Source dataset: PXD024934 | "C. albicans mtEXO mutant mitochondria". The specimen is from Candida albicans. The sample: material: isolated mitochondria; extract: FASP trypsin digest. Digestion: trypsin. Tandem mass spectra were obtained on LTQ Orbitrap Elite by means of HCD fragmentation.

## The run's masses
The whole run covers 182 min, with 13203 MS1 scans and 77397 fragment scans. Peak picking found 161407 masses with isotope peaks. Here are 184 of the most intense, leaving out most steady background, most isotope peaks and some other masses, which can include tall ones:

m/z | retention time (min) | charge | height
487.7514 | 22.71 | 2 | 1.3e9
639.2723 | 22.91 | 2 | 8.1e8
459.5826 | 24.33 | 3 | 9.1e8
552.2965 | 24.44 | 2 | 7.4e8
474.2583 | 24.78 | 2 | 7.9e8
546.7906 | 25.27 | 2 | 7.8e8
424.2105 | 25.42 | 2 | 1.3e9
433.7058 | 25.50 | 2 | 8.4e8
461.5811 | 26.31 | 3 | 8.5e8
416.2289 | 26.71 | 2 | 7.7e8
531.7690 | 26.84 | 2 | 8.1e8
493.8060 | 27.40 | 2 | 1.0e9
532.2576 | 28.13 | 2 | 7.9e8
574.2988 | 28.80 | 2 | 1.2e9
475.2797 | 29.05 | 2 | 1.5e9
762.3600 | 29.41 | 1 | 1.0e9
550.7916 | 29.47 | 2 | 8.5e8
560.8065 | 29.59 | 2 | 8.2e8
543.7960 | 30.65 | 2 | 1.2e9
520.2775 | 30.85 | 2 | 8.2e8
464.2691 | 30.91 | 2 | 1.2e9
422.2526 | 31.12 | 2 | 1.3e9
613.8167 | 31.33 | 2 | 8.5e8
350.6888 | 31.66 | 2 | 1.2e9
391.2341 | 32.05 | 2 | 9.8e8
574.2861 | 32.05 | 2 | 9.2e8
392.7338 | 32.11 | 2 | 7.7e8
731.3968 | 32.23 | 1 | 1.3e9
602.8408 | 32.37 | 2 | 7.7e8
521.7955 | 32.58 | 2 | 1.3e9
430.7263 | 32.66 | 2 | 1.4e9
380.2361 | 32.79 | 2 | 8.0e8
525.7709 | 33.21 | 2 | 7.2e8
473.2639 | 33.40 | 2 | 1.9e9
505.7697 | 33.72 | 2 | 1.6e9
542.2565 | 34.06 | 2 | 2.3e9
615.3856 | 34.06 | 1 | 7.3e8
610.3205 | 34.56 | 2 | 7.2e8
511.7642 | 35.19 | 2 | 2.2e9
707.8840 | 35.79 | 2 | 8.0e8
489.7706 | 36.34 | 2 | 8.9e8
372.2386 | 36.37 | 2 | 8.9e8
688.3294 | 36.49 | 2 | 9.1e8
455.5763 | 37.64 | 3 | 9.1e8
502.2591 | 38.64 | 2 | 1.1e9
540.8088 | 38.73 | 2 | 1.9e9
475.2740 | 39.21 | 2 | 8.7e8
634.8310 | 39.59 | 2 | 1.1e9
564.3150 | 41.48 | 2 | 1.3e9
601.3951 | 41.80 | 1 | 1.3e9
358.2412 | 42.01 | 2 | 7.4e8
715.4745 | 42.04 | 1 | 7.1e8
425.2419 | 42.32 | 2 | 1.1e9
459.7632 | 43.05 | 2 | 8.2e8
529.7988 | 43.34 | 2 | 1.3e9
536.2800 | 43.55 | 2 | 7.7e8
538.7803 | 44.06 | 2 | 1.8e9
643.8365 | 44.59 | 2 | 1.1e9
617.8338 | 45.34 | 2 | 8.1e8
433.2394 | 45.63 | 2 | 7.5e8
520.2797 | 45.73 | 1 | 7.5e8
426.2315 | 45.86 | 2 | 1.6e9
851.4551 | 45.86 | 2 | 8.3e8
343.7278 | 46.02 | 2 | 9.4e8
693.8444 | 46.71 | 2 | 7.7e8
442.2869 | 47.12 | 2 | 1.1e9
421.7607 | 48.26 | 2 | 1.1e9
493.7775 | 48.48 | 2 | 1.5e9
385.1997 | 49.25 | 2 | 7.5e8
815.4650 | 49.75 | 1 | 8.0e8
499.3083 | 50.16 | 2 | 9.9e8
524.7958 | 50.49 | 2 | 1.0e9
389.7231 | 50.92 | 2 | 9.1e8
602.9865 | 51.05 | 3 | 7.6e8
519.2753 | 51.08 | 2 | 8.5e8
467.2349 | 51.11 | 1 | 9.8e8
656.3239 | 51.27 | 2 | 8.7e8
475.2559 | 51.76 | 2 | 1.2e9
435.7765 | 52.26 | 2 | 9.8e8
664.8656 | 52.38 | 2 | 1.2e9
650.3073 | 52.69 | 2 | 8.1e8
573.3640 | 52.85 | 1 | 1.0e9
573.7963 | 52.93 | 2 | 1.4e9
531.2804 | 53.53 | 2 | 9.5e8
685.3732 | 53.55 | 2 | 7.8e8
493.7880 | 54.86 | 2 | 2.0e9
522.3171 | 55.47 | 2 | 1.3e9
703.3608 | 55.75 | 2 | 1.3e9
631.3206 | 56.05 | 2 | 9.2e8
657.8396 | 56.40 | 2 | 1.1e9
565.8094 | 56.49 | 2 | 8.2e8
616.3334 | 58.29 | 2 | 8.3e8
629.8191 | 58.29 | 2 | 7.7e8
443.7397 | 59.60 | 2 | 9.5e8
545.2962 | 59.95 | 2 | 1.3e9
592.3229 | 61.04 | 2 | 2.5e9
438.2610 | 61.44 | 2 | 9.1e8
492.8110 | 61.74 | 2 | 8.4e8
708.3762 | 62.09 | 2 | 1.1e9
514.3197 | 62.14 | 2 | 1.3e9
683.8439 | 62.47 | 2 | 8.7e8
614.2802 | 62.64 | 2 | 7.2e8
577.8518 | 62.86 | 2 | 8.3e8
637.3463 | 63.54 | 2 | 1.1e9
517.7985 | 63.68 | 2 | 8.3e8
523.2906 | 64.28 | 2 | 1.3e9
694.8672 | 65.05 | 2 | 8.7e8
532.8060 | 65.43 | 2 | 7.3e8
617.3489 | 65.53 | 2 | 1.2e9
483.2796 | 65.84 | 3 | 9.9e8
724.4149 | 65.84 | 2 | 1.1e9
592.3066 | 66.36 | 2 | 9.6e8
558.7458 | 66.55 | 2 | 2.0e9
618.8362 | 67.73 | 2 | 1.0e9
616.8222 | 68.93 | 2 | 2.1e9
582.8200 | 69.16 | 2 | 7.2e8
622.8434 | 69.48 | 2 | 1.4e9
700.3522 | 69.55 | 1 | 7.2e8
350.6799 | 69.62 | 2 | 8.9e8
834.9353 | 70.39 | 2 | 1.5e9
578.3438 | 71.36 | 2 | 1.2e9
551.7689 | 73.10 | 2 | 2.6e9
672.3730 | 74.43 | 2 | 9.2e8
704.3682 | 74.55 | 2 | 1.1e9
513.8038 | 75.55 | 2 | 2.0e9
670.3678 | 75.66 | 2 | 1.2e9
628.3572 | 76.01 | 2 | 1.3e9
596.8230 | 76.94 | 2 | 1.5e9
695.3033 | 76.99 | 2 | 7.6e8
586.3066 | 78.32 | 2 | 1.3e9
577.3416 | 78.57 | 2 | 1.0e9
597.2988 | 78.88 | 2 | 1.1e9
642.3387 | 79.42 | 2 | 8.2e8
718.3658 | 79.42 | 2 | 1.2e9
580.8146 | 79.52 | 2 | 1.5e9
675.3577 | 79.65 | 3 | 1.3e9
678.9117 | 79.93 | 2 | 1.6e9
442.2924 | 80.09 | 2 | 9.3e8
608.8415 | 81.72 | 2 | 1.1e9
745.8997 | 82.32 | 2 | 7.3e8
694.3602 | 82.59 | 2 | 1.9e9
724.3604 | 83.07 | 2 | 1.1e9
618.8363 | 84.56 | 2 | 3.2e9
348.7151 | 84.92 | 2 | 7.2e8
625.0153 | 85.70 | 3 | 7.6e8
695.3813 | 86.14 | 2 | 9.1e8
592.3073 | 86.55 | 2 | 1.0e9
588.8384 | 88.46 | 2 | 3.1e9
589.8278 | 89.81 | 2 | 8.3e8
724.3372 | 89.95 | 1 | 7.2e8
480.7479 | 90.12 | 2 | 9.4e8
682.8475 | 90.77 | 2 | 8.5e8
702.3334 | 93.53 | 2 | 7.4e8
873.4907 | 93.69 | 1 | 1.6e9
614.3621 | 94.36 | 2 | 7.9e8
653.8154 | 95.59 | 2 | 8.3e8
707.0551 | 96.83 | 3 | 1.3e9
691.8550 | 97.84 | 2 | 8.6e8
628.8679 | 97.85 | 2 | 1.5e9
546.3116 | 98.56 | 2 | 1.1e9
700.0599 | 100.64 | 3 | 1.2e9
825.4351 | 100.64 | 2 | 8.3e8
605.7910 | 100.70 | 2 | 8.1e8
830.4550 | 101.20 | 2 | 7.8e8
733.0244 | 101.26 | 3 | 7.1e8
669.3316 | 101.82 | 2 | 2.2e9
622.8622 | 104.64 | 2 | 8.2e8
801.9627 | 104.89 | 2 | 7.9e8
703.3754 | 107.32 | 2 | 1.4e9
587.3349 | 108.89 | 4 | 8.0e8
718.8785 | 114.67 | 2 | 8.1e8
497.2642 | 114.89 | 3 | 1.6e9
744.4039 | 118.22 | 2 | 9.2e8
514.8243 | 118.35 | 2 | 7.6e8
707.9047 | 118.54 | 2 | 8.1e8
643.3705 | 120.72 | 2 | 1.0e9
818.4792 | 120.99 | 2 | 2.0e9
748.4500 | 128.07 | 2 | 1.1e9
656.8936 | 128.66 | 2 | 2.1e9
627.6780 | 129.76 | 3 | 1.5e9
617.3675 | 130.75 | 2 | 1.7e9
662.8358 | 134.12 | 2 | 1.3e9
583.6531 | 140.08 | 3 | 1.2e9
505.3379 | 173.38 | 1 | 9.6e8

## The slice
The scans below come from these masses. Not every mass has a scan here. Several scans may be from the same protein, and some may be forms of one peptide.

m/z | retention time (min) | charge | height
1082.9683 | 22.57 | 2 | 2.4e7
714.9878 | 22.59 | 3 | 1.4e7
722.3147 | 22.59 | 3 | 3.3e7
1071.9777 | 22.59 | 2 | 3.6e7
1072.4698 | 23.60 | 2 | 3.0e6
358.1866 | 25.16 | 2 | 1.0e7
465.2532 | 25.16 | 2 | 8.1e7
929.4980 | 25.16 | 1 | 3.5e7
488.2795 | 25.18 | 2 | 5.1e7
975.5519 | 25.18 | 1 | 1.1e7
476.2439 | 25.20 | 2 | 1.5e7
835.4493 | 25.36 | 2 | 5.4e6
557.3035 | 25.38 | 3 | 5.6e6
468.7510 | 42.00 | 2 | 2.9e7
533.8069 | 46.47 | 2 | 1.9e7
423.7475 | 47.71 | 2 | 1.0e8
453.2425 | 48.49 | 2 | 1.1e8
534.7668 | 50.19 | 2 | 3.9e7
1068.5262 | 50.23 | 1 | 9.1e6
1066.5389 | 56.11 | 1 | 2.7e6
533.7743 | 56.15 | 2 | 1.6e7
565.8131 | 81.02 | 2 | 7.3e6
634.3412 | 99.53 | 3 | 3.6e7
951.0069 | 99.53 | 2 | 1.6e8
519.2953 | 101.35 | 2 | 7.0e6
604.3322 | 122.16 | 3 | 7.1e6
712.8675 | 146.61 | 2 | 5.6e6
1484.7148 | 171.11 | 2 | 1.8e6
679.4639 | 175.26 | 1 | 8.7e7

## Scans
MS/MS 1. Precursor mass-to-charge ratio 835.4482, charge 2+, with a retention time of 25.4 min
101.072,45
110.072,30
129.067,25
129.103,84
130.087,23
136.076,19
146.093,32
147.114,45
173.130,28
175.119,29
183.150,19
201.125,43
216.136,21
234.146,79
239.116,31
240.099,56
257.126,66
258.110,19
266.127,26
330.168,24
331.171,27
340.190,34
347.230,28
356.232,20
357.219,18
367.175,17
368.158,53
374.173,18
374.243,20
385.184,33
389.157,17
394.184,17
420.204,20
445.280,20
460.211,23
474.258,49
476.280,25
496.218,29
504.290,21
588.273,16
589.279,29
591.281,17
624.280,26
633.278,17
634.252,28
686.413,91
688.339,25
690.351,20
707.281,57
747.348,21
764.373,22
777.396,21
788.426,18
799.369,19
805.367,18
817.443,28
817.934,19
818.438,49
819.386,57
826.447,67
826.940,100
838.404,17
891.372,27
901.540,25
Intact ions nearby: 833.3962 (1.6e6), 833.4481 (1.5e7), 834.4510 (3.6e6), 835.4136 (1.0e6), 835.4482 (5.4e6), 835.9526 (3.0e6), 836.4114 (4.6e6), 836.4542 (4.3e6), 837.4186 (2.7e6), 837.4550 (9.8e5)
Peptide: QQQQQQSKPIEISK (confidence 0.99)
Source protein: Modfp (MODF, Q5AKU8)
Marked peaks: prec-NH3++ 826.94 | y6 686.41 | y1-H2O 129.10 | y2 234.15 | prec-H2O++ 826.45 | b2 257.13 | b2-NH3 240.10 | b3-NH3 368.16 | a1 101.07 | y1 147.11 | int. IS 201.13 | int. PIE 340.19 | b3 385.18 | b2-H2O 239.12 | b4-NH3 496.22 | y3 347.23 | int. IS-CO 173.13 | b5-NH3 624.28 | y8 901.54 | int. EIS 330.17 | y1-NH3 130.09 | y2-H2O 216.14 | b3-H2O 367.18

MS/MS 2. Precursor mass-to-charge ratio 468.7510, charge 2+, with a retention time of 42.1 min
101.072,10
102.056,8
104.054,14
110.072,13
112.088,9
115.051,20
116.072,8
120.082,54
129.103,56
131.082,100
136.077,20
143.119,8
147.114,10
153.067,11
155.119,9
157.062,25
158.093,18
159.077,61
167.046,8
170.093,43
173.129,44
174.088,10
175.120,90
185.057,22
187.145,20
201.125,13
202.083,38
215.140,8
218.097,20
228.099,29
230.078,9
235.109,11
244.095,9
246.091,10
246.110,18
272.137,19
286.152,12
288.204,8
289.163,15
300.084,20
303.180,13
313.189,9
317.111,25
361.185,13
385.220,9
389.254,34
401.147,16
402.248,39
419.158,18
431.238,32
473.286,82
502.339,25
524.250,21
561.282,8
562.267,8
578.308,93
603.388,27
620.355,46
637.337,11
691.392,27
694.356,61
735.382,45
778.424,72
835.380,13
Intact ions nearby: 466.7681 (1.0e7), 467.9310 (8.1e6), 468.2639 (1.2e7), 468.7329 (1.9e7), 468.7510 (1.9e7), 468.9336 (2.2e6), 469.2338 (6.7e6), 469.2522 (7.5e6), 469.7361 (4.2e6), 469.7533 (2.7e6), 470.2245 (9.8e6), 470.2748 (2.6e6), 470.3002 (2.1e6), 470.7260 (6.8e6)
Peptide: SASLFQQR (confidence 0.99)
Source protein: Large ribosomal subunit protein eL24 (RPL24A, Q5A6A1)
Marked peaks: a2 131.08 | y4 578.31 | y1 175.12 | y6 778.42 | b2 159.08 | imm(F) 120.08 | y3 431.24 | b3-H2O 228.10 | y5 691.39 | b3 246.11 | y1-NH3 158.09 | y2 303.18 | y2-NH3 286.15 | imm(Q) 101.07 | imm(R-NH3) 112.09 | y4-NH3 561.28
Further peaks fit a co-eluting peptide: SNDFALNR [z=2] - b2 202.08 | y2 289.16 | b3 317.11 | y3 402.25 | y4 473.29 | y5 620.36 | y6 735.38

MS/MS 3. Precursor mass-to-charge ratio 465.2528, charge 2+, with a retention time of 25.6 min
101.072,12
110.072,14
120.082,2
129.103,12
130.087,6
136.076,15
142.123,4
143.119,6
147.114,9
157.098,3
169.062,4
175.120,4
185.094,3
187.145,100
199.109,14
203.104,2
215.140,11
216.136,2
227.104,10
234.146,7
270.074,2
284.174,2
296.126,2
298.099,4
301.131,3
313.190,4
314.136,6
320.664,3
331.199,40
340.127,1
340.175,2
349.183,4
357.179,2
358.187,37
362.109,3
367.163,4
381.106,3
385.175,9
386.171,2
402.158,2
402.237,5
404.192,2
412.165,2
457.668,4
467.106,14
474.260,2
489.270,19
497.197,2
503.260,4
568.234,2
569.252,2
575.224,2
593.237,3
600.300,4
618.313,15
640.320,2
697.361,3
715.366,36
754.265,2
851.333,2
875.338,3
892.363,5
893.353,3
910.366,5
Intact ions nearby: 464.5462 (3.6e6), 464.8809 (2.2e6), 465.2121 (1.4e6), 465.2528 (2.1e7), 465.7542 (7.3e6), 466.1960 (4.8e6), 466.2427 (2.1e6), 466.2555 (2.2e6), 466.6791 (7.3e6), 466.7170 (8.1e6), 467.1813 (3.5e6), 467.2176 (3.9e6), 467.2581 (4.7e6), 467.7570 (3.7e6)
Peptide: TLPESAPSK (confidence 0.99)
Source protein: Mitochondrial import inner membrane translocase subunit TIM23 (TIM23, Q59YG5)
Marked peaks: a2 187.15 | y3 331.20 | y7++ 358.19 | y7 715.37 | y5 489.27 | y6 618.31 | int. PE-CO 199.11 | y1-H2O 129.10 | b2 215.14 | int. PE 227.10 | y1 147.11 | int. PESA 385.18 | y2 234.15 | int. PES 314.14 | y1-NH3 130.09 | y4 402.24 | y3-H2O 313.19 | y7-H2O++ 349.18 | y6-H2O 600.30 | int. PS 185.09 | y7-H2O 697.36 | int. PS-CO 157.10 | y2-H2O 216.14 | int. PES-H2O 296.13

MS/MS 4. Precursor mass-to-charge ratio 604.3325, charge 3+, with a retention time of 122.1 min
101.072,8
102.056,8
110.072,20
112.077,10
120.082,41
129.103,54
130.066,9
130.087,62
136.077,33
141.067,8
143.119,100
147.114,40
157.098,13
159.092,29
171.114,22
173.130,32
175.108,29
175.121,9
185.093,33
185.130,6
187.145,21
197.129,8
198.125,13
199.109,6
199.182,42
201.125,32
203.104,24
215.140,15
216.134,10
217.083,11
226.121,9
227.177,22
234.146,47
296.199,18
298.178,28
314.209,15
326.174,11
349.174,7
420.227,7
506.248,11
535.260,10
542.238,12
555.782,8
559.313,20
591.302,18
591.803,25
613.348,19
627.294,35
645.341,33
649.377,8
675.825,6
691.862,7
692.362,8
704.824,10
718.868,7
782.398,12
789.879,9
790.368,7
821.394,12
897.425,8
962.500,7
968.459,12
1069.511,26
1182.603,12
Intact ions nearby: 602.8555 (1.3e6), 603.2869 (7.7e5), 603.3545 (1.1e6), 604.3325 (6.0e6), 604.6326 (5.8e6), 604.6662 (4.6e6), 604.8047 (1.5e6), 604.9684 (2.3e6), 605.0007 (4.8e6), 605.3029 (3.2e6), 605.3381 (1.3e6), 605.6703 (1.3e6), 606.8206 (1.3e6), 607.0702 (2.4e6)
Peptide: TTLLSIITADHPQSWK (confidence 0.98)
Source protein: Modfp (MODF, Q5AKU8)
Marked peaks: y1-NH3 130.09 | y1-H2O 129.10 | y1 147.11 | y5 645.34 | b2-H2O 185.09 | imm(W) 159.09 | a2 175.11 | b3-H2O 298.18 | y9 1069.51 | y10++ 591.80 | b2 203.10 | imm(H) 110.07 | int. LLS-H2O 296.20 | int. LLS 314.21 | y6 782.40 | y8 968.46 | y10 1182.60 | y9++ 535.26 | imm(Q) 101.07 | y7 897.43 | y12++ 13C 692.36 | y12++ 691.86 | y3 420.23

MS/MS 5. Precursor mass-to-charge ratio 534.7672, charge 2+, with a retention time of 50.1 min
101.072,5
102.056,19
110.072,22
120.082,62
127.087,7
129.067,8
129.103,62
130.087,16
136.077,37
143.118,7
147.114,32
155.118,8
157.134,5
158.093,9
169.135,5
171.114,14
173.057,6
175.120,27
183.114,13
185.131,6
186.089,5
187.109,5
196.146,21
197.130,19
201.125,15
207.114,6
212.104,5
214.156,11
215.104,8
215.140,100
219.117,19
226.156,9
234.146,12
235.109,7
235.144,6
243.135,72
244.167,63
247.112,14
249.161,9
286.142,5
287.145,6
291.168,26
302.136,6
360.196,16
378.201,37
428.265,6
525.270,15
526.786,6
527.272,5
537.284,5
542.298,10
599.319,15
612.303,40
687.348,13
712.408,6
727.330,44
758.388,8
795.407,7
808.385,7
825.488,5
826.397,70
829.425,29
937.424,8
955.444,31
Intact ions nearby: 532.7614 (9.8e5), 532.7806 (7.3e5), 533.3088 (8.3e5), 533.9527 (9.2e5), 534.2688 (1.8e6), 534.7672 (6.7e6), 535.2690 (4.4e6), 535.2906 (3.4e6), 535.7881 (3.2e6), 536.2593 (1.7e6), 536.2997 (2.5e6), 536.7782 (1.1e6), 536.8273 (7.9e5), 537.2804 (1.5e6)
Peptide: IEVDSFSGSK (confidence 0.99)
Source protein: Large ribosomal subunit protein eL24 (RPL24A, Q5A6A1)
Marked peaks: a2 215.14 | b2 243.14 | y8 826.40 | y1-H2O 129.10 | imm(F) 120.08 | y7 727.33 | y6 612.30 | y4 378.20 | y1 147.11 | y9 955.44 | y3 291.17 | imm(E) 102.06 | y1-NH3 130.09 | y5 525.27 | y2 234.15 | y9-H2O 937.42 | int. VD 215.10 | y8-H2O 808.39 | int. SF 235.11 | int. SF-CO 207.11 | int. VDS 302.14 | int. VD-CO 187.11

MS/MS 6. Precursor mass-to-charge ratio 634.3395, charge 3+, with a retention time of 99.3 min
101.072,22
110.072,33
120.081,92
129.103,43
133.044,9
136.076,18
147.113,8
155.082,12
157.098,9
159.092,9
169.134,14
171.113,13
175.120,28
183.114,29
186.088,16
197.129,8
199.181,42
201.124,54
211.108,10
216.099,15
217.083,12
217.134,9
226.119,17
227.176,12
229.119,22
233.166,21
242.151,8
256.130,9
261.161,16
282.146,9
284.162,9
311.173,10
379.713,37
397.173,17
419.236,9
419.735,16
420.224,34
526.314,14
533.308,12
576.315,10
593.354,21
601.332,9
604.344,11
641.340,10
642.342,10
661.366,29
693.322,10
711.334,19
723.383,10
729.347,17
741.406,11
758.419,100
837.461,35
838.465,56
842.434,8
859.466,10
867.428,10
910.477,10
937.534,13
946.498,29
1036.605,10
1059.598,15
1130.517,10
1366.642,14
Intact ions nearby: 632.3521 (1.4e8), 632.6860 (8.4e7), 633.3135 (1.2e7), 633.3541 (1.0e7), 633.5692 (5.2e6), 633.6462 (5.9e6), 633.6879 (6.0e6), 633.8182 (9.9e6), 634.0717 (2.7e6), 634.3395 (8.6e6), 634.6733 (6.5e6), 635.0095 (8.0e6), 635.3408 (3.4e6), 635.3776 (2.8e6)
Peptide: EVADVNTIISTPGAISASR (confidence 0.99)
Source protein: Mitochondrial import inner membrane translocase subunit TIM23 (TIM23, Q59YG5)
Marked peaks: y8 758.42 | a2 201.12 | y8++ 379.71 | y4 420.22 | y7 661.37 | y10 946.50 | y1 175.12 | b2 229.12 | b7-H2O 711.33 | b7 729.35 | int. PGA 226.12 | b4-H2O 397.17 | y5 533.31 | y6 604.34 | b2-H2O 211.11 | y9 859.47 | b3-H2O 282.15 | int. TPG 256.13 | b8 842.43 | int. GAI 242.15

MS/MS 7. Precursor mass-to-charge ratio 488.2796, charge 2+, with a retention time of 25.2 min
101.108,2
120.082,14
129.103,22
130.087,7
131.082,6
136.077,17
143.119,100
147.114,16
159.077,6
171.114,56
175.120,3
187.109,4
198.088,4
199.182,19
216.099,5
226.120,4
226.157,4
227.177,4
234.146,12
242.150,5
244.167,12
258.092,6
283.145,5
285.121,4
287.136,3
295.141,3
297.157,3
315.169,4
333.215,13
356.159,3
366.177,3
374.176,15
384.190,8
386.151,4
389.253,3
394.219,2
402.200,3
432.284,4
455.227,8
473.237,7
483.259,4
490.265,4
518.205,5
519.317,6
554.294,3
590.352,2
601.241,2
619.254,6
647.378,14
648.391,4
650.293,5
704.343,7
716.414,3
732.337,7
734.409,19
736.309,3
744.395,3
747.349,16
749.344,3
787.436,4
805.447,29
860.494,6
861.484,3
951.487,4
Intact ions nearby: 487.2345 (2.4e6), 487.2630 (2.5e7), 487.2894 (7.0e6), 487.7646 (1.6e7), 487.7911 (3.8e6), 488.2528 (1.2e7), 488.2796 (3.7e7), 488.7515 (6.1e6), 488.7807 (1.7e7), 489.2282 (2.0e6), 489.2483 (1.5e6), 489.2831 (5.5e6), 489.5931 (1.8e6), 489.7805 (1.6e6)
Peptide: AVASGASVVSK (confidence 0.99)
Source protein: Large ribosomal subunit protein eL24 (RPL24A, Q5A6A1)
Marked peaks: a2 143.12 | b2 171.11 | y9 805.45 | y1-H2O 129.10 | y8 734.41 | y1 147.11 | y7 647.38 | y3 333.22 | y2 234.15 | y1-NH3 130.09 | int. AS 159.08 | int. AS-CO 131.08 | y5 519.32 | b3 242.15 | int. ASG 216.10 | int. SV 187.11 | int. VASG 315.17 | y9-H2O 787.44 | int. ASG-H2O 198.09 | y4 432.28 | int. ASGA 287.14 | y9-H2O++ 394.22 | imm(K) 101.11 | y6 590.35

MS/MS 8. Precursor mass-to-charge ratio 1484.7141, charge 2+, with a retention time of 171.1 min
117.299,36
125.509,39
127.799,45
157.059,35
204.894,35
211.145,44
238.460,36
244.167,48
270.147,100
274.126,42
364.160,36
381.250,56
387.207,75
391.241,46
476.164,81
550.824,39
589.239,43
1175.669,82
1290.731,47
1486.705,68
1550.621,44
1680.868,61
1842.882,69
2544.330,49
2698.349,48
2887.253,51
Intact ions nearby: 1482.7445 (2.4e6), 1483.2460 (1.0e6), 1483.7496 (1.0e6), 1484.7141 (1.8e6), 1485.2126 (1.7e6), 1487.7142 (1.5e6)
Peptide: WEC[+57.0215]LLEGPSDTPYEN[+0.9840]GVFPAVLTFPK as its M+1 isotope (confidence 0.25)
Source protein: E2 ubiquitin-conjugating enzyme (UBC7, A0A1D8PTY7), if the peptide is right
Marked peaks: y11 1175.67 | b3 476.16 | int. C[+57.0215]LL 387.21 | int. PAVL 381.25 | y2 244.17 | y12 1290.73 | y3 391.24 | b4 589.24

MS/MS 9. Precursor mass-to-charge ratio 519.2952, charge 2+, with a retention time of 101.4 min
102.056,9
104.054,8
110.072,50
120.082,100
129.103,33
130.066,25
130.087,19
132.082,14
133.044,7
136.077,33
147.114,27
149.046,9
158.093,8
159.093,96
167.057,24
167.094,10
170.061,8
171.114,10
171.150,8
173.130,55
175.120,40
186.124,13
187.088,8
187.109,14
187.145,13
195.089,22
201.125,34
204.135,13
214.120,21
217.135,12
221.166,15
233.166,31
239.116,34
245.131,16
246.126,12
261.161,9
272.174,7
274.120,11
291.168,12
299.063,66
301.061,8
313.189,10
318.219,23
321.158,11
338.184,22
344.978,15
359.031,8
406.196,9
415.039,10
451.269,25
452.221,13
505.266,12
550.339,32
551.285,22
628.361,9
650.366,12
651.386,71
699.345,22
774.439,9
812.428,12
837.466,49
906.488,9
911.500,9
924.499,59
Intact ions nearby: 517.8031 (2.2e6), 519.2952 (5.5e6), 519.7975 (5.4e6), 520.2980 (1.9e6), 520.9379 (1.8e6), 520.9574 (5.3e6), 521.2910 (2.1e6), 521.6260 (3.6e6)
Peptide: ISWTVLYR (confidence 0.99)
Source protein: Large ribosomal subunit protein eL24 (RPL24A, Q5A6A1)
Marked peaks: imm(W) 159.09 | y5 651.39 | y7 924.50 | a2 173.13 | y6 837.47 | y1 175.12 | b2 201.13 | imm(Y) 136.08 | y4 550.34 | y3 451.27 | y2 338.18 | y2-NH3 321.16 | y7-H2O 906.49 | y1-NH3 158.09

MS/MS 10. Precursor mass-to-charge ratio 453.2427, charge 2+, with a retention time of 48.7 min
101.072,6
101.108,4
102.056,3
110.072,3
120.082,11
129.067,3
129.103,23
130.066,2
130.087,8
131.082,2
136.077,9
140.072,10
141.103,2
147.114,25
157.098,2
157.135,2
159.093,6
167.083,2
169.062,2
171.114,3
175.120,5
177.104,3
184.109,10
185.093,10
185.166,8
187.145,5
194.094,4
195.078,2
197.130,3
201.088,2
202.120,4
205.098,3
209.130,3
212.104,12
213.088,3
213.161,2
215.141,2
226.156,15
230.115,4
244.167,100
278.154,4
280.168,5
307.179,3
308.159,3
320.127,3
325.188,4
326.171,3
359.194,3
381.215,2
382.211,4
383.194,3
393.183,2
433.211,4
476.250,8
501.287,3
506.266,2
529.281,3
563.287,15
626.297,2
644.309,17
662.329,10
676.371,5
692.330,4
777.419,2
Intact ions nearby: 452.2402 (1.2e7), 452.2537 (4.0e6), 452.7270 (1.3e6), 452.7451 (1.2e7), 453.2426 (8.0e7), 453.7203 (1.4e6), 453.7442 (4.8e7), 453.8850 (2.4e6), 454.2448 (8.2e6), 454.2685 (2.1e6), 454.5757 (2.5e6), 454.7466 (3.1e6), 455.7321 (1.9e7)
Peptide: QTLGFDPK (confidence 0.99)
Source protein: Mitochondrial import inner membrane translocase subunit TIM23 (TIM23, Q59YG5)
Marked peaks: y2 244.17 | y1 147.11 | y1-H2O 129.10 | b6-H2O 644.31 | y5 563.29 | y2-H2O 226.16 | b2-H2O 212.10 | imm(F) 120.08 | y1-NH3 130.09 | a1 101.07 | int. TL-CO 187.15 | y6 676.37 | imm(K) 101.11 | b2 230.12 | int. LGFD 433.21 | a2 202.12 | b3-H2O 325.19 | b4-H2O 382.21 | int. GFD 320.13 | b4-NH3 383.19 | y3 359.19 | b3-NH3 326.17 | b5-H2O 529.28 | b2-NH3 213.09 | int. LG 171.11 | int. GF 205.10 | int. TL-H2O 197.13 | int. GF-CO 177.10 | int. TL 215.14 | y7 777.42 | y4 506.27

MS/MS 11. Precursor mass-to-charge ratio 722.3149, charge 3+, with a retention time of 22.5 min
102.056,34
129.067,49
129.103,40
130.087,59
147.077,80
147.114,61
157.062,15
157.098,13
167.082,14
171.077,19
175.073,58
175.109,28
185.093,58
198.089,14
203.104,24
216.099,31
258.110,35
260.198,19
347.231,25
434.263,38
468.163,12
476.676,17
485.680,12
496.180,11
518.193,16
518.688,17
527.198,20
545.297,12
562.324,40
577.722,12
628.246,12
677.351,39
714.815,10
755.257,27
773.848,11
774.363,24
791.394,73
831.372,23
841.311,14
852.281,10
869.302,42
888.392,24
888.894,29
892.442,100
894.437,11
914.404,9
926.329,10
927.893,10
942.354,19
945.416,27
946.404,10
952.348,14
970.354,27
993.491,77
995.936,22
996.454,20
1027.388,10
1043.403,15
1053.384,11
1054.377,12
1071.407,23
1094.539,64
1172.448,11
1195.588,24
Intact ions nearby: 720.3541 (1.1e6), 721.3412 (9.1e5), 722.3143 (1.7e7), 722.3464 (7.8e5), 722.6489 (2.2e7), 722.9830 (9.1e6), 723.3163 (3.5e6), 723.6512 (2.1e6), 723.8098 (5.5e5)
Peptide: SSTNNDNNTTTTTNDQSSIK + a sodium ion in place of a proton (+21.982 Da) (site open) (confidence 0.90)
Source protein: Mitochondrial import inner membrane translocase subunit TIM23 (TIM23, Q59YG5)
Marked peaks: y8 892.44 | a2 147.08 | y9 993.49 | y7 791.39 | y10 1094.54 | y1 147.11 | y1-NH3 130.09 | int. TT-H2O 185.09 | b2 175.07 | b8 869.30 | y1-H2O 129.10 | y5 562.32 | y6 677.35 | y4 434.26 | b3-H2O 258.11 | int. TN 216.10 | y16++ 13C 888.89 | int. TT-CO 175.11 | b9 970.35 | y17++ 945.42 | b7 755.26 | y3 347.23 | y16++ 888.39 | y11 1195.59 | y7-NH3 774.36 | int. TT 203.10 | b10 1071.41 | y15++ 831.37 | y18++ 995.94 | y2 260.20 | a9 942.35 | b2-H2O 157.06 | a10 1043.40 | int. TN-H2O 198.09 | a8 841.31 | b9-H2O 952.35 | y5-NH3 545.30 | b10-NH3 1054.38 | b10-H2O 1053.38 | b11 1172.45 | b8-NH3 852.28

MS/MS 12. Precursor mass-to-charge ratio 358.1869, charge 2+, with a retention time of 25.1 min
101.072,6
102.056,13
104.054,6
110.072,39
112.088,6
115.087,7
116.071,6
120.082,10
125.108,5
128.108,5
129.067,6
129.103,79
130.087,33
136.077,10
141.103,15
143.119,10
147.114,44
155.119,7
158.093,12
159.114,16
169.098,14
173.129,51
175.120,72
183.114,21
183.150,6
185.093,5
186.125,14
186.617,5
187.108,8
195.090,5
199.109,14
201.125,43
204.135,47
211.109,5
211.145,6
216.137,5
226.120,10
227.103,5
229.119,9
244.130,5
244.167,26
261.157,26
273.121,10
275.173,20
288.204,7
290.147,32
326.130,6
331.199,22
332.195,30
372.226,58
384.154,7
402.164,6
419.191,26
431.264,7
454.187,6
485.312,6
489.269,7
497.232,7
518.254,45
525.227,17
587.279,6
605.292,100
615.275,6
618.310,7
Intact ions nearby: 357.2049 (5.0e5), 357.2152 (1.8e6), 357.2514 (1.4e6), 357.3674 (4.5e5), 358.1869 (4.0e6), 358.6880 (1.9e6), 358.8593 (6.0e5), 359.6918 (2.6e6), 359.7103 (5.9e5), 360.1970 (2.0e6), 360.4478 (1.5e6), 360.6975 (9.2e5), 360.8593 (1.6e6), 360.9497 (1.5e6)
Peptide: PESAPSK (confidence 0.40)
Source protein: Mitochondrial import inner membrane translocase subunit TIM23 (TIM23, Q59YG5), if the peptide is right
Marked peaks: y1-H2O 129.10 | y1 147.11 | y1-NH3 130.09 | y3 331.20 | a2 199.11 | imm(E) 102.06 | y5 489.27 | y6 618.31 | b2 227.10 | y2-H2O 216.14

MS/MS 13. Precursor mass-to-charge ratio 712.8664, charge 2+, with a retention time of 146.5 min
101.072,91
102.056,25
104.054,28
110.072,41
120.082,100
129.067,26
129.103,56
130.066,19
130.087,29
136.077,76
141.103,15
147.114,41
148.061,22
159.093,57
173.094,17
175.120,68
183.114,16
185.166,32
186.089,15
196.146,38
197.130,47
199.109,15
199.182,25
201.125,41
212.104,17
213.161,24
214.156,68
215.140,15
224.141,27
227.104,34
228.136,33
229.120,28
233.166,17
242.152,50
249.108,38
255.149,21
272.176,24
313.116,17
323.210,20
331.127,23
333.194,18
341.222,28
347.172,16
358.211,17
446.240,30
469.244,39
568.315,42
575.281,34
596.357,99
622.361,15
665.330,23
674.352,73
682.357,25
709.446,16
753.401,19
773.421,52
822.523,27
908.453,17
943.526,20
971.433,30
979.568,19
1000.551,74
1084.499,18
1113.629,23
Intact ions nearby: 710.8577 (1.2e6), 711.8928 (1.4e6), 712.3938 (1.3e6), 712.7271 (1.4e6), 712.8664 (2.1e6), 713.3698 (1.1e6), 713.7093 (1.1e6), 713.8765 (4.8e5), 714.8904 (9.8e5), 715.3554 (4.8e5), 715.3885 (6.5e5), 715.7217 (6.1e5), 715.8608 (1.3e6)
Peptide: QLVIFDDFNWK (confidence 0.99)
Source protein: Modfp (MODF, Q5AKU8)
Marked peaks: imm(F) 120.08 | a1 101.07 | a2 214.16 | imm(W) 159.09 | y1-H2O 129.10 | b2 242.15 | y1 147.11 | y7 971.43 | y1-NH3 130.09 | b3 341.22 | b2-H2O 224.14 | b3-H2O 323.21 | y2 333.19

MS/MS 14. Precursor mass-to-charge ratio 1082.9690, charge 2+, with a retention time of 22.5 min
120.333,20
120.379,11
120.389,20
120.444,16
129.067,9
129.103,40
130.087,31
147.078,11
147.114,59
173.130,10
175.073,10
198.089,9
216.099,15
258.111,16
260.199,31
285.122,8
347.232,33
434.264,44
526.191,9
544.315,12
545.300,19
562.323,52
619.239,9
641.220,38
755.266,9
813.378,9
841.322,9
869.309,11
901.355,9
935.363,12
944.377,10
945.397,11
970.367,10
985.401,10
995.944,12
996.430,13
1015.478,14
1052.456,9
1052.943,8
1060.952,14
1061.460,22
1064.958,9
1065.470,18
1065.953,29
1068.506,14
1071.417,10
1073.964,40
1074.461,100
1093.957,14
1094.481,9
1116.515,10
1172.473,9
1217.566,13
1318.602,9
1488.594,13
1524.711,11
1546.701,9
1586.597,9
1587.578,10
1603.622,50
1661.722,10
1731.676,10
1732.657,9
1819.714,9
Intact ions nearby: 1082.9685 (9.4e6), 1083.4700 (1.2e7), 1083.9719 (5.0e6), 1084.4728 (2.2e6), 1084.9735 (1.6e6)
Same neutral mass and time as scan 11, whose b10, b11, y2, y3, y4, y5, y17++ and y18++ recur. So this is probably the same peptide, though this scan can't settle it alone.
Peptide: unidentified

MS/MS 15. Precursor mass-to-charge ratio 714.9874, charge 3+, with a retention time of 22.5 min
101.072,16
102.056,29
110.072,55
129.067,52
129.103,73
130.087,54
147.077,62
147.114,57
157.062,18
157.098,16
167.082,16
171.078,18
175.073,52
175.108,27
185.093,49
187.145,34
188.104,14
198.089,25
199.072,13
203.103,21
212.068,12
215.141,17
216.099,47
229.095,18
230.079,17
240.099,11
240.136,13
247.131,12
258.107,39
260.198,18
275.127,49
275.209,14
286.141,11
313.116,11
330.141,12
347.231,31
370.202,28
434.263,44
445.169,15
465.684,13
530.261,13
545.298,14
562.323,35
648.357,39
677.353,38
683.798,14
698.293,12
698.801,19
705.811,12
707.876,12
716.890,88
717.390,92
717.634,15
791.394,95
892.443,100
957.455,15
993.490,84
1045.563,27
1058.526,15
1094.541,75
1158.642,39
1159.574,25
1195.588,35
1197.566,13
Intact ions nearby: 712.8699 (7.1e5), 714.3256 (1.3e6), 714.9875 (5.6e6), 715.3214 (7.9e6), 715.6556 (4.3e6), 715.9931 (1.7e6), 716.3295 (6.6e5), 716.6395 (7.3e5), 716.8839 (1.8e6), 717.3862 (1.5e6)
Against scan 11, this peptide measures about 21.98 Da lighter. Shared peaks include that scan's y4, y5, y6, y7, y8, y9, y10 and y11.
Peptide: SSTNNDNNTTTTTNDQSSIK (confidence 0.99)
Source protein: Mitochondrial import inner membrane translocase subunit TIM23 (TIM23, Q59YG5)
Marked peaks: y8 892.44 | y7 791.39 | y9 993.49 | y10 1094.54 | y1-H2O 129.10 | a2 147.08 | y1 147.11 | y1-NH3 130.09 | b2 175.07 | int. TT-H2O 185.09 | int. TN 216.10 | y4 434.26 | b3-H2O 258.11 | y6 677.35 | y11 1195.59 | y5 562.32 | y3 347.23 | int. TT-CO 175.11 | int. TN-H2O 198.09 | int. TT 203.10 | y2 260.20 | int. NN 229.10 | b2-H2O 157.06 | int. ND 230.08 | imm(Q) 101.07 | int. TNND 445.17 | int. TN-CO 188.10 | y5-NH3 545.30 | int. TNN 330.14

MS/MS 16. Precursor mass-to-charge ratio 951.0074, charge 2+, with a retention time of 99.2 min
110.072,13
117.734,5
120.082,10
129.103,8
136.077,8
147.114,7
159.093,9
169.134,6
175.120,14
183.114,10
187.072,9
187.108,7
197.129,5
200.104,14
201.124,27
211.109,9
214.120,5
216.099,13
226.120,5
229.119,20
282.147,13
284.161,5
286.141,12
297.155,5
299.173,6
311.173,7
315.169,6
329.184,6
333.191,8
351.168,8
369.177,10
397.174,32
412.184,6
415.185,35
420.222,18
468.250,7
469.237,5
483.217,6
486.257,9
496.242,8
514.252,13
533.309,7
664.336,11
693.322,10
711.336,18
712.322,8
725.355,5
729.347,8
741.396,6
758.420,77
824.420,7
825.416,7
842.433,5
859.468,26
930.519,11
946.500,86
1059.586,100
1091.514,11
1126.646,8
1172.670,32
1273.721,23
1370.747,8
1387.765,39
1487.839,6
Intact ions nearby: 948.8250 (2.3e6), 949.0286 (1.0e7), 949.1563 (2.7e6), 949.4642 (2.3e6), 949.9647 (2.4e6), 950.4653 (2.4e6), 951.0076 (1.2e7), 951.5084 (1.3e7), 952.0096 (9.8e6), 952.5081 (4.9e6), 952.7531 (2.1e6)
Same neutral mass as scan 6, at another charge and at about the same time. Recurring here: that scan's b7, b8, y1, y4, y5, y8, y9 and y10.
Peptide: EVADVNTIISTPGAISASR (confidence 0.99)
Source protein: Mitochondrial import inner membrane translocase subunit TIM23 (TIM23, Q59YG5)
Marked peaks: y11 1059.59 | y10 946.50 | y8 758.42 | y14 1387.77 | b4 415.19 | b4-H2O 397.17 | y12 1172.67 | a2 201.12 | y9 859.47 | y13 1273.72 | b2 229.12 | b7-H2O 711.34 | y4 420.22 | y1 175.12 | int. NT 216.10 | b3-H2O 282.15 | b5 514.25 | int. VAD 286.14 | b2-H2O 211.11 | a5 486.26 | int. AD 187.07 | b7-NH3 712.32 | b5-H2O 496.24 | b7 729.35 | y3 333.19 | y14-NH3 1370.75 | y5 533.31 | int. NTI-H2O 311.17 | b8-H2O 824.42 | int. NTI 329.18 | y8-NH3 741.40 | int. VNT 315.17 | int. VNT-H2O 297.16 | int. VN 214.12 | b8 842.43 | int. PGA 226.12

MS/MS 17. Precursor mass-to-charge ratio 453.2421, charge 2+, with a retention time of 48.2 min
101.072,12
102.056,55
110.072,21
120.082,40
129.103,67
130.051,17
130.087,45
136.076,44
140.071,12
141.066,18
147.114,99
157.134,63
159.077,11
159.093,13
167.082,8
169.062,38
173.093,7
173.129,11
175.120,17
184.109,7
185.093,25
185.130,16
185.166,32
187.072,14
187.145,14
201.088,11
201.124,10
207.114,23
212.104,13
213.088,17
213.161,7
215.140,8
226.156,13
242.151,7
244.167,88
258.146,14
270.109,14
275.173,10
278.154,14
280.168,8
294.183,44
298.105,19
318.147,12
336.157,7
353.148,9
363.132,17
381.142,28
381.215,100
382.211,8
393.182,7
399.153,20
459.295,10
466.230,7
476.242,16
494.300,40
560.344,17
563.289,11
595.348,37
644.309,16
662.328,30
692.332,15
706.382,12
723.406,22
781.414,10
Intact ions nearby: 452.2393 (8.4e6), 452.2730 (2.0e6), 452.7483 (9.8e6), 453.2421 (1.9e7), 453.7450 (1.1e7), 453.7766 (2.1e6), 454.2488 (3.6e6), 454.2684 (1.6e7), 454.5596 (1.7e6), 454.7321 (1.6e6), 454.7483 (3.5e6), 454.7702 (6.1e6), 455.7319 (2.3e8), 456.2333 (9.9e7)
Same precursor as scan 10. The peaks in common include scan 10's y1, y2 and y5.
Peptide: QTLGFDPK (confidence 0.90)
Source protein: Mitochondrial import inner membrane translocase subunit TIM23 (TIM23, Q59YG5)
Marked peaks: y1 147.11 | y2 244.17 | y1-H2O 129.10 | y1-NH3 130.09 | imm(F) 120.08 | b2-NH3 213.09 | b6-H2O 644.31 | y2-H2O 226.16 | b2-H2O 212.10 | a1 101.07 | y5 563.29 | b4-H2O 382.21

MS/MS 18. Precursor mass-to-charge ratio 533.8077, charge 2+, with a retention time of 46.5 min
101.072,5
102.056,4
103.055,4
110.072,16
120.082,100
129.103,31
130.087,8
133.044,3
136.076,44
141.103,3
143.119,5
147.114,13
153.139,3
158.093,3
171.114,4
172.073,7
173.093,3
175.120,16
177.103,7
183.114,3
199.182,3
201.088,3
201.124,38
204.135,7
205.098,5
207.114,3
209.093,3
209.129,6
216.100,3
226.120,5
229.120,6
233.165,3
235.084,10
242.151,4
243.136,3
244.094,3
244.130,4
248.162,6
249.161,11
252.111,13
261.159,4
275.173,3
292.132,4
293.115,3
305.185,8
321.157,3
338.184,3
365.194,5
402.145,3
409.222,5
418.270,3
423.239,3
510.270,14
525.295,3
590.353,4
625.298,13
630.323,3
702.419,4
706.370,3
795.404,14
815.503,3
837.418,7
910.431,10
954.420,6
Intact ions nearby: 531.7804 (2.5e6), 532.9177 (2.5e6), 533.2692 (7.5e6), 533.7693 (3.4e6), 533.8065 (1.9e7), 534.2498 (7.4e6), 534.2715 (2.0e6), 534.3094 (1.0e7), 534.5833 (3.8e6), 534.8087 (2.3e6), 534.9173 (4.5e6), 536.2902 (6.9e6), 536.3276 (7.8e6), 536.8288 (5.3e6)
Peptide: NHILNNITK (confidence 0.75)
Source protein: Mitochondrial import inner membrane translocase subunit TIM23 (TIM23, Q59YG5), if the peptide is right
Marked peaks: y1-H2O 129.10 | imm(H) 110.07 | b2 252.11 | y1 147.11 | b2-NH3 235.08 | y1-NH3 130.09 | y2 248.16 | b3 365.19 | y6 702.42 | y7 815.50 | b6 706.37 | prec-NH3++ 525.30

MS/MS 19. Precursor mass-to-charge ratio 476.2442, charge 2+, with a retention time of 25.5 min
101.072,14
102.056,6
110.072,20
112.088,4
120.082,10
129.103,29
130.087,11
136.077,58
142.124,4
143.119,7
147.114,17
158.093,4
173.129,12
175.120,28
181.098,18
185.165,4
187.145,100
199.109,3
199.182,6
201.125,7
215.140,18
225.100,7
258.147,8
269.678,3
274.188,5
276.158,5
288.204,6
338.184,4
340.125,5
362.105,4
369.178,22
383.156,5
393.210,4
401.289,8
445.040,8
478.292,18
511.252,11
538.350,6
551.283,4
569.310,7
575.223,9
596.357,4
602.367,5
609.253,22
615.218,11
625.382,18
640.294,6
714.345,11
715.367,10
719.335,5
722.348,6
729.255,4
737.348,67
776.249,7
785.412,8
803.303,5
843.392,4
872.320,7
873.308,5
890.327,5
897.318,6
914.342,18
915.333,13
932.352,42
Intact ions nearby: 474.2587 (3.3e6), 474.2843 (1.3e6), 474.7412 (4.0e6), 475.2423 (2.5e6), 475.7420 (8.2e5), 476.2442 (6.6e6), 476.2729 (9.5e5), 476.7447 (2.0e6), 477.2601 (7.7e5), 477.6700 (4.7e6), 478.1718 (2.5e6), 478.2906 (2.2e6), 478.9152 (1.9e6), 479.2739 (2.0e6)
Peptide: TLPESAPSK + a sodium ion in place of a proton (+21.982 Da) (site open) (confidence 0.40)
Source protein: Mitochondrial import inner membrane translocase subunit TIM23 (TIM23, Q59YG5), if the peptide is right
Marked peaks: a2 187.15 | y7 737.35 | y1-H2O 129.10 | y7++ 369.18 | b2 215.14 | y1 147.11 | y1-NH3 130.09 | y6 640.29 | y7-H2O 719.34

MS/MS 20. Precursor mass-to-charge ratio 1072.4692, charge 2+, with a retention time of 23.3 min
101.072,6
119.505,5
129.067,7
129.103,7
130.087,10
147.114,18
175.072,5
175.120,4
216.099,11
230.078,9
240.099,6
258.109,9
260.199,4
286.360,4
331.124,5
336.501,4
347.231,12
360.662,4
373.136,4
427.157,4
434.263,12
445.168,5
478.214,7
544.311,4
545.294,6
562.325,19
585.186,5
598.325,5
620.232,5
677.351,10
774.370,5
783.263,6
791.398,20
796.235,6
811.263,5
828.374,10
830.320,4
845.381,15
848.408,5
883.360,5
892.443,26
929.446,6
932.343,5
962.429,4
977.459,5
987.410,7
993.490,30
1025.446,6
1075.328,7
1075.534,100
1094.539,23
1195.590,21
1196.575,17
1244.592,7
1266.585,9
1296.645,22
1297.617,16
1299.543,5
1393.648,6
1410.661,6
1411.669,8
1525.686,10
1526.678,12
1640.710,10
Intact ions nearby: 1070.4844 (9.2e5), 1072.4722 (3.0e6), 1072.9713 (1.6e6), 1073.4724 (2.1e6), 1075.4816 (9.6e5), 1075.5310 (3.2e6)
Against scan 15, this peptide measures about 0.98 Da heavier. Recurring here: scan 15's y4, y5, y6, y7, y8, y9, y10 and y11.
Peptide: SSTNNDNN[+0.9840]TTTTTNDQSSIK (confidence 0.55) / SSTNNDN[+0.9840]NTTTTTNDQSSIK (confidence 0.25) / SSTN[+0.9840]NDNNTTTTTNDQSSIK (confidence 0.10)
Source protein: Mitochondrial import inner membrane translocase subunit TIM23 (TIM23, Q59YG5)
Marked peaks, taking the likeliest candidate: y9 993.49 | y8 892.44 | y10 1094.54 | y12 1296.65 | y11 1195.59 | y7 791.40 | y5 562.33 | y1 147.11 | y3 347.23 | y4 434.26 | int. TN 216.10 | y1-NH3 130.09 | y6 677.35 | int. ND 230.08 | b3-H2O 258.11 | y13 1411.67 | y1-H2O 129.10 | y13-H2O 1393.65 | imm(Q) 101.07 | y5-NH3 545.29 | y7-NH3 774.37 | int. NN[+0.9840]T 331.12 | int. TNND 445.17 | b2 175.07 | b4-NH3 373.14 | y5-H2O 544.31 | y2 260.20

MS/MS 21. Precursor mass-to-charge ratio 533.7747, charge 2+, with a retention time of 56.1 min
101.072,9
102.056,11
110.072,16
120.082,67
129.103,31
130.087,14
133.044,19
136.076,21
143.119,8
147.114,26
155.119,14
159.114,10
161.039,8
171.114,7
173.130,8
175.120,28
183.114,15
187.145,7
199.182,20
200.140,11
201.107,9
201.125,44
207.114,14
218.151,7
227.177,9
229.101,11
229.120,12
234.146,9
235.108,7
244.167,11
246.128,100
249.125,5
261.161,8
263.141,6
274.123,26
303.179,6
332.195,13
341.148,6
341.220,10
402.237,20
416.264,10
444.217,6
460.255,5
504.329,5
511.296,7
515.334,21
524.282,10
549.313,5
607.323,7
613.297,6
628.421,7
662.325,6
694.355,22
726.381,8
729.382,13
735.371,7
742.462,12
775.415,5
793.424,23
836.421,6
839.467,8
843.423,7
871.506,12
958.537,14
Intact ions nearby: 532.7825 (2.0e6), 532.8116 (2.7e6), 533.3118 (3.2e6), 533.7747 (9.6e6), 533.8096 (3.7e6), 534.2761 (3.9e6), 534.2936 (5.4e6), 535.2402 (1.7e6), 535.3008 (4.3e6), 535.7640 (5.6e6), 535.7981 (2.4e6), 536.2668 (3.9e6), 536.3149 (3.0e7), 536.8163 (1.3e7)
Peptide: C[+57.0215]LVSFQNAK (confidence 0.99)
Source protein: Modfp (MODF, Q5AKU8)
Marked peaks: a2 246.13 | imm(F) 120.08 | y2-NH3 201.13 | y1-H2O 129.10 | y1 147.11 | b2 274.12 | y7 793.42 | y6 694.36 | a1 133.04 | y1-NH3 130.09 | int. SF-CO 207.11 | y3 332.20 | y2-H2O 200.14 | imm(Q) 101.07 | y5 607.32 | int. SF 235.11 | y2 218.15 | y4 460.26 | y7-H2O 775.42

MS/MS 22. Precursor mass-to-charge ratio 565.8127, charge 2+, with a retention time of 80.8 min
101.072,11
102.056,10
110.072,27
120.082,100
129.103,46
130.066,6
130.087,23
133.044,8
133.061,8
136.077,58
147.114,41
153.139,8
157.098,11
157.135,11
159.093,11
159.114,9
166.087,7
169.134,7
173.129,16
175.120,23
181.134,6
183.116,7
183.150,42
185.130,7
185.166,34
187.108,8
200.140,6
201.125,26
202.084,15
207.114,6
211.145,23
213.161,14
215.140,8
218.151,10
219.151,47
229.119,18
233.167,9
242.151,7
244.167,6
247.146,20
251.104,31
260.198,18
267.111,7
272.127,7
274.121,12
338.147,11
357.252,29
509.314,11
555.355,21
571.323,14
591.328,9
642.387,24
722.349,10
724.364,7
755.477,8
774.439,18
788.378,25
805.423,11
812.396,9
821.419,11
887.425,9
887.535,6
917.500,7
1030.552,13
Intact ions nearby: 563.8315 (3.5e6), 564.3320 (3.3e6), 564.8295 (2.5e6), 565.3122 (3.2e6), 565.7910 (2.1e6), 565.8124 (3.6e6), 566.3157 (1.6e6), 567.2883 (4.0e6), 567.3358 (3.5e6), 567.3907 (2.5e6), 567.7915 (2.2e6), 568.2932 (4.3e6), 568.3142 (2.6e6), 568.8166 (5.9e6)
Peptide: DYPLSPPTLK (confidence 0.90)
Source protein: E2 ubiquitin-conjugating enzyme (UBC7, A0A1D8PTY7)
Marked peaks: imm(Y) 136.08 | y1-H2O 129.10 | y1 147.11 | a2 251.10 | y6 642.39 | y1-NH3 130.09 | y5 555.36 | y2 260.20 | y7 755.48

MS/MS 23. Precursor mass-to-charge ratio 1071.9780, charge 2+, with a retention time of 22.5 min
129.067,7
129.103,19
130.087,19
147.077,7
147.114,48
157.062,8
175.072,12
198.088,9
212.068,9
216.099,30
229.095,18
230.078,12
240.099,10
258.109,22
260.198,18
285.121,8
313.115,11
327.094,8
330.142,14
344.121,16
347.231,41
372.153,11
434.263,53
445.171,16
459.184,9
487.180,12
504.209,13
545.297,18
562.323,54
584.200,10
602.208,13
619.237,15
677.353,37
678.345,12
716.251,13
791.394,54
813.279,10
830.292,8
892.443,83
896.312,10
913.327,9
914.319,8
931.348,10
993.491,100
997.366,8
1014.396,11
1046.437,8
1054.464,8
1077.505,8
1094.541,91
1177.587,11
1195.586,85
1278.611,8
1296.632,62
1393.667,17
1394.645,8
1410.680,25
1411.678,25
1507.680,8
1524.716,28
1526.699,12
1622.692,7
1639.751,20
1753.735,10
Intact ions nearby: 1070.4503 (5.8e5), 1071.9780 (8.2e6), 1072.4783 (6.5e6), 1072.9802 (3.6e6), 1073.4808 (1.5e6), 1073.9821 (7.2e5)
Same neutral mass as scan 15, in a different charge state and at about the same time. Shared peaks include that scan's y4, y5, y6, y7, y8, y9, y10 and y11.
Peptide: SSTNNDNNTTTTTNDQSSIK (confidence 0.99)
Source protein: Mitochondrial import inner membrane translocase subunit TIM23 (TIM23, Q59YG5)
Marked peaks: y9 993.49 | y10 1094.54 | y11 1195.59 | y8 892.44 | y12 1296.63 | y7 791.39 | y5 562.32 | y4 434.26 | y1 147.11 | y3 347.23 | y6 677.35 | int. TN 216.10 | y14 1524.72 | y13 13C 1411.68 | y13 1410.68 | b3-H2O 258.11 | y15 1639.75 | y1-H2O 129.10 | y1-NH3 130.09 | int. NN 229.10 | y5-NH3 545.30 | y2 260.20 | int. NND 344.12 | int. TNND 445.17 | b6 619.24 | int. TNN 330.14 | b6-NH3 602.21 | b5 504.21 | b7-NH3 716.25 | b5-NH3 487.18 | b2 175.07 | int. ND 230.08 | y11-H2O 1177.59 | b4-H2O 372.15 | b9-NH3 931.35 | int. TNDQ 459.18 | int. TN-H2O 198.09 | b8-NH3 830.29 | y10-NH3 1077.51 | b2-H2O 157.06 | a2 147.08

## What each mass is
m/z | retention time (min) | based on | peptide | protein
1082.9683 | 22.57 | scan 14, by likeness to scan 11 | SSTNNDNNTTTTTNDQSSIK and a sodium ion in place of a proton (+21.982 Da), position not fixed by the fragments | TIM23
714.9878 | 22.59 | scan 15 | SSTNNDNNTTTTTNDQSSIK | TIM23
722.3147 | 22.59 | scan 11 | SSTNNDNNTTTTTNDQSSIK with a sodium ion in place of a proton (+21.982 Da) (unlocalised) | TIM23
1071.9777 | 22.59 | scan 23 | SSTNNDNNTTTTTNDQSSIK | TIM23
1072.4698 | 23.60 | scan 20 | SSTNNDNN[+0.9840]TTTTTNDQSSIK (site uncertain) | TIM23
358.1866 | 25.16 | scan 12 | PESAPSK (only a guess) | TIM23, if the peptide is right
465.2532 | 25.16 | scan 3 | TLPESAPSK | TIM23
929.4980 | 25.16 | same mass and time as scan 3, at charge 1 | TLPESAPSK | TIM23
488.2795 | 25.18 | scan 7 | AVASGASVVSK | RPL24A
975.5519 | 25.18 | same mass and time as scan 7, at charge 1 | AVASGASVVSK | RPL24A
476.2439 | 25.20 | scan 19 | TLPESAPSK plus a sodium ion in place of a proton (+21.982 Da), site not determined (only a guess) | TIM23, if the peptide is right
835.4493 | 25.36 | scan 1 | QQQQQQSKPIEISK | MODF
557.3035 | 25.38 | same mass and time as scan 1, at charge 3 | QQQQQQSKPIEISK | MODF
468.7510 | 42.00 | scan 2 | SASLFQQR | RPL24A
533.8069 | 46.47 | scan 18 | NHILNNITK (uncertain) | TIM23, if the peptide is right
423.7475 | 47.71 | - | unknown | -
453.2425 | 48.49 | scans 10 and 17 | QTLGFDPK | TIM23
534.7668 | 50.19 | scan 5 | IEVDSFSGSK | RPL24A
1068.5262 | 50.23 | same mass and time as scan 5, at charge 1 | IEVDSFSGSK | RPL24A
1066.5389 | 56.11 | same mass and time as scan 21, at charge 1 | C[+57.0215]LVSFQNAK | MODF
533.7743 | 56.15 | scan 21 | C[+57.0215]LVSFQNAK | MODF
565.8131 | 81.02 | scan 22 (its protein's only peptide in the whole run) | DYPLSPPTLK | UBC7 (rests on one peptide)
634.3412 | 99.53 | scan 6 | EVADVNTIISTPGAISASR | TIM23
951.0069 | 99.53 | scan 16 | EVADVNTIISTPGAISASR | TIM23
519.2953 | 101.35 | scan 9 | ISWTVLYR | RPL24A
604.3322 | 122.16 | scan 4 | TTLLSIITADHPQSWK | MODF
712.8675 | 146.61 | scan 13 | QLVIFDDFNWK | MODF
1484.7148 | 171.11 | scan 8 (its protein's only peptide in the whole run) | WEC[+57.0215]LLEGPSDTPYEN[+0.9840]GVFPAVLTFPK as its M+1 isotope (only a guess) | UBC7, if the peptide is right (rests on one peptide)
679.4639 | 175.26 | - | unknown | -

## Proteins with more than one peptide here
- Scans 1, 4, 13 and 21: 4 peptides of Modfp (MODF, Q5AKU8). These scans cover residues 10-18, 282-295, 317-327 and 345-360 of its 545 residues.
- Scans 2, 5, 7 and 9: 4 peptides of Large ribosomal subunit protein eL24 (RPL24A, Q5A6A1). These scans cover residues 3-12, 36-43, 49-56 and 130-140 of its 155 residues.
- Scans 3, 6, 10, 11, 15, 16, 17, 20 and 23: 4 peptides of Mitochondrial import inner membrane translocase subunit TIM23 (TIM23, Q59YG5). These scans cover residues 8-54 and 120-128 of its 218 residues. Scans 12, 18 and 19 may belong here too.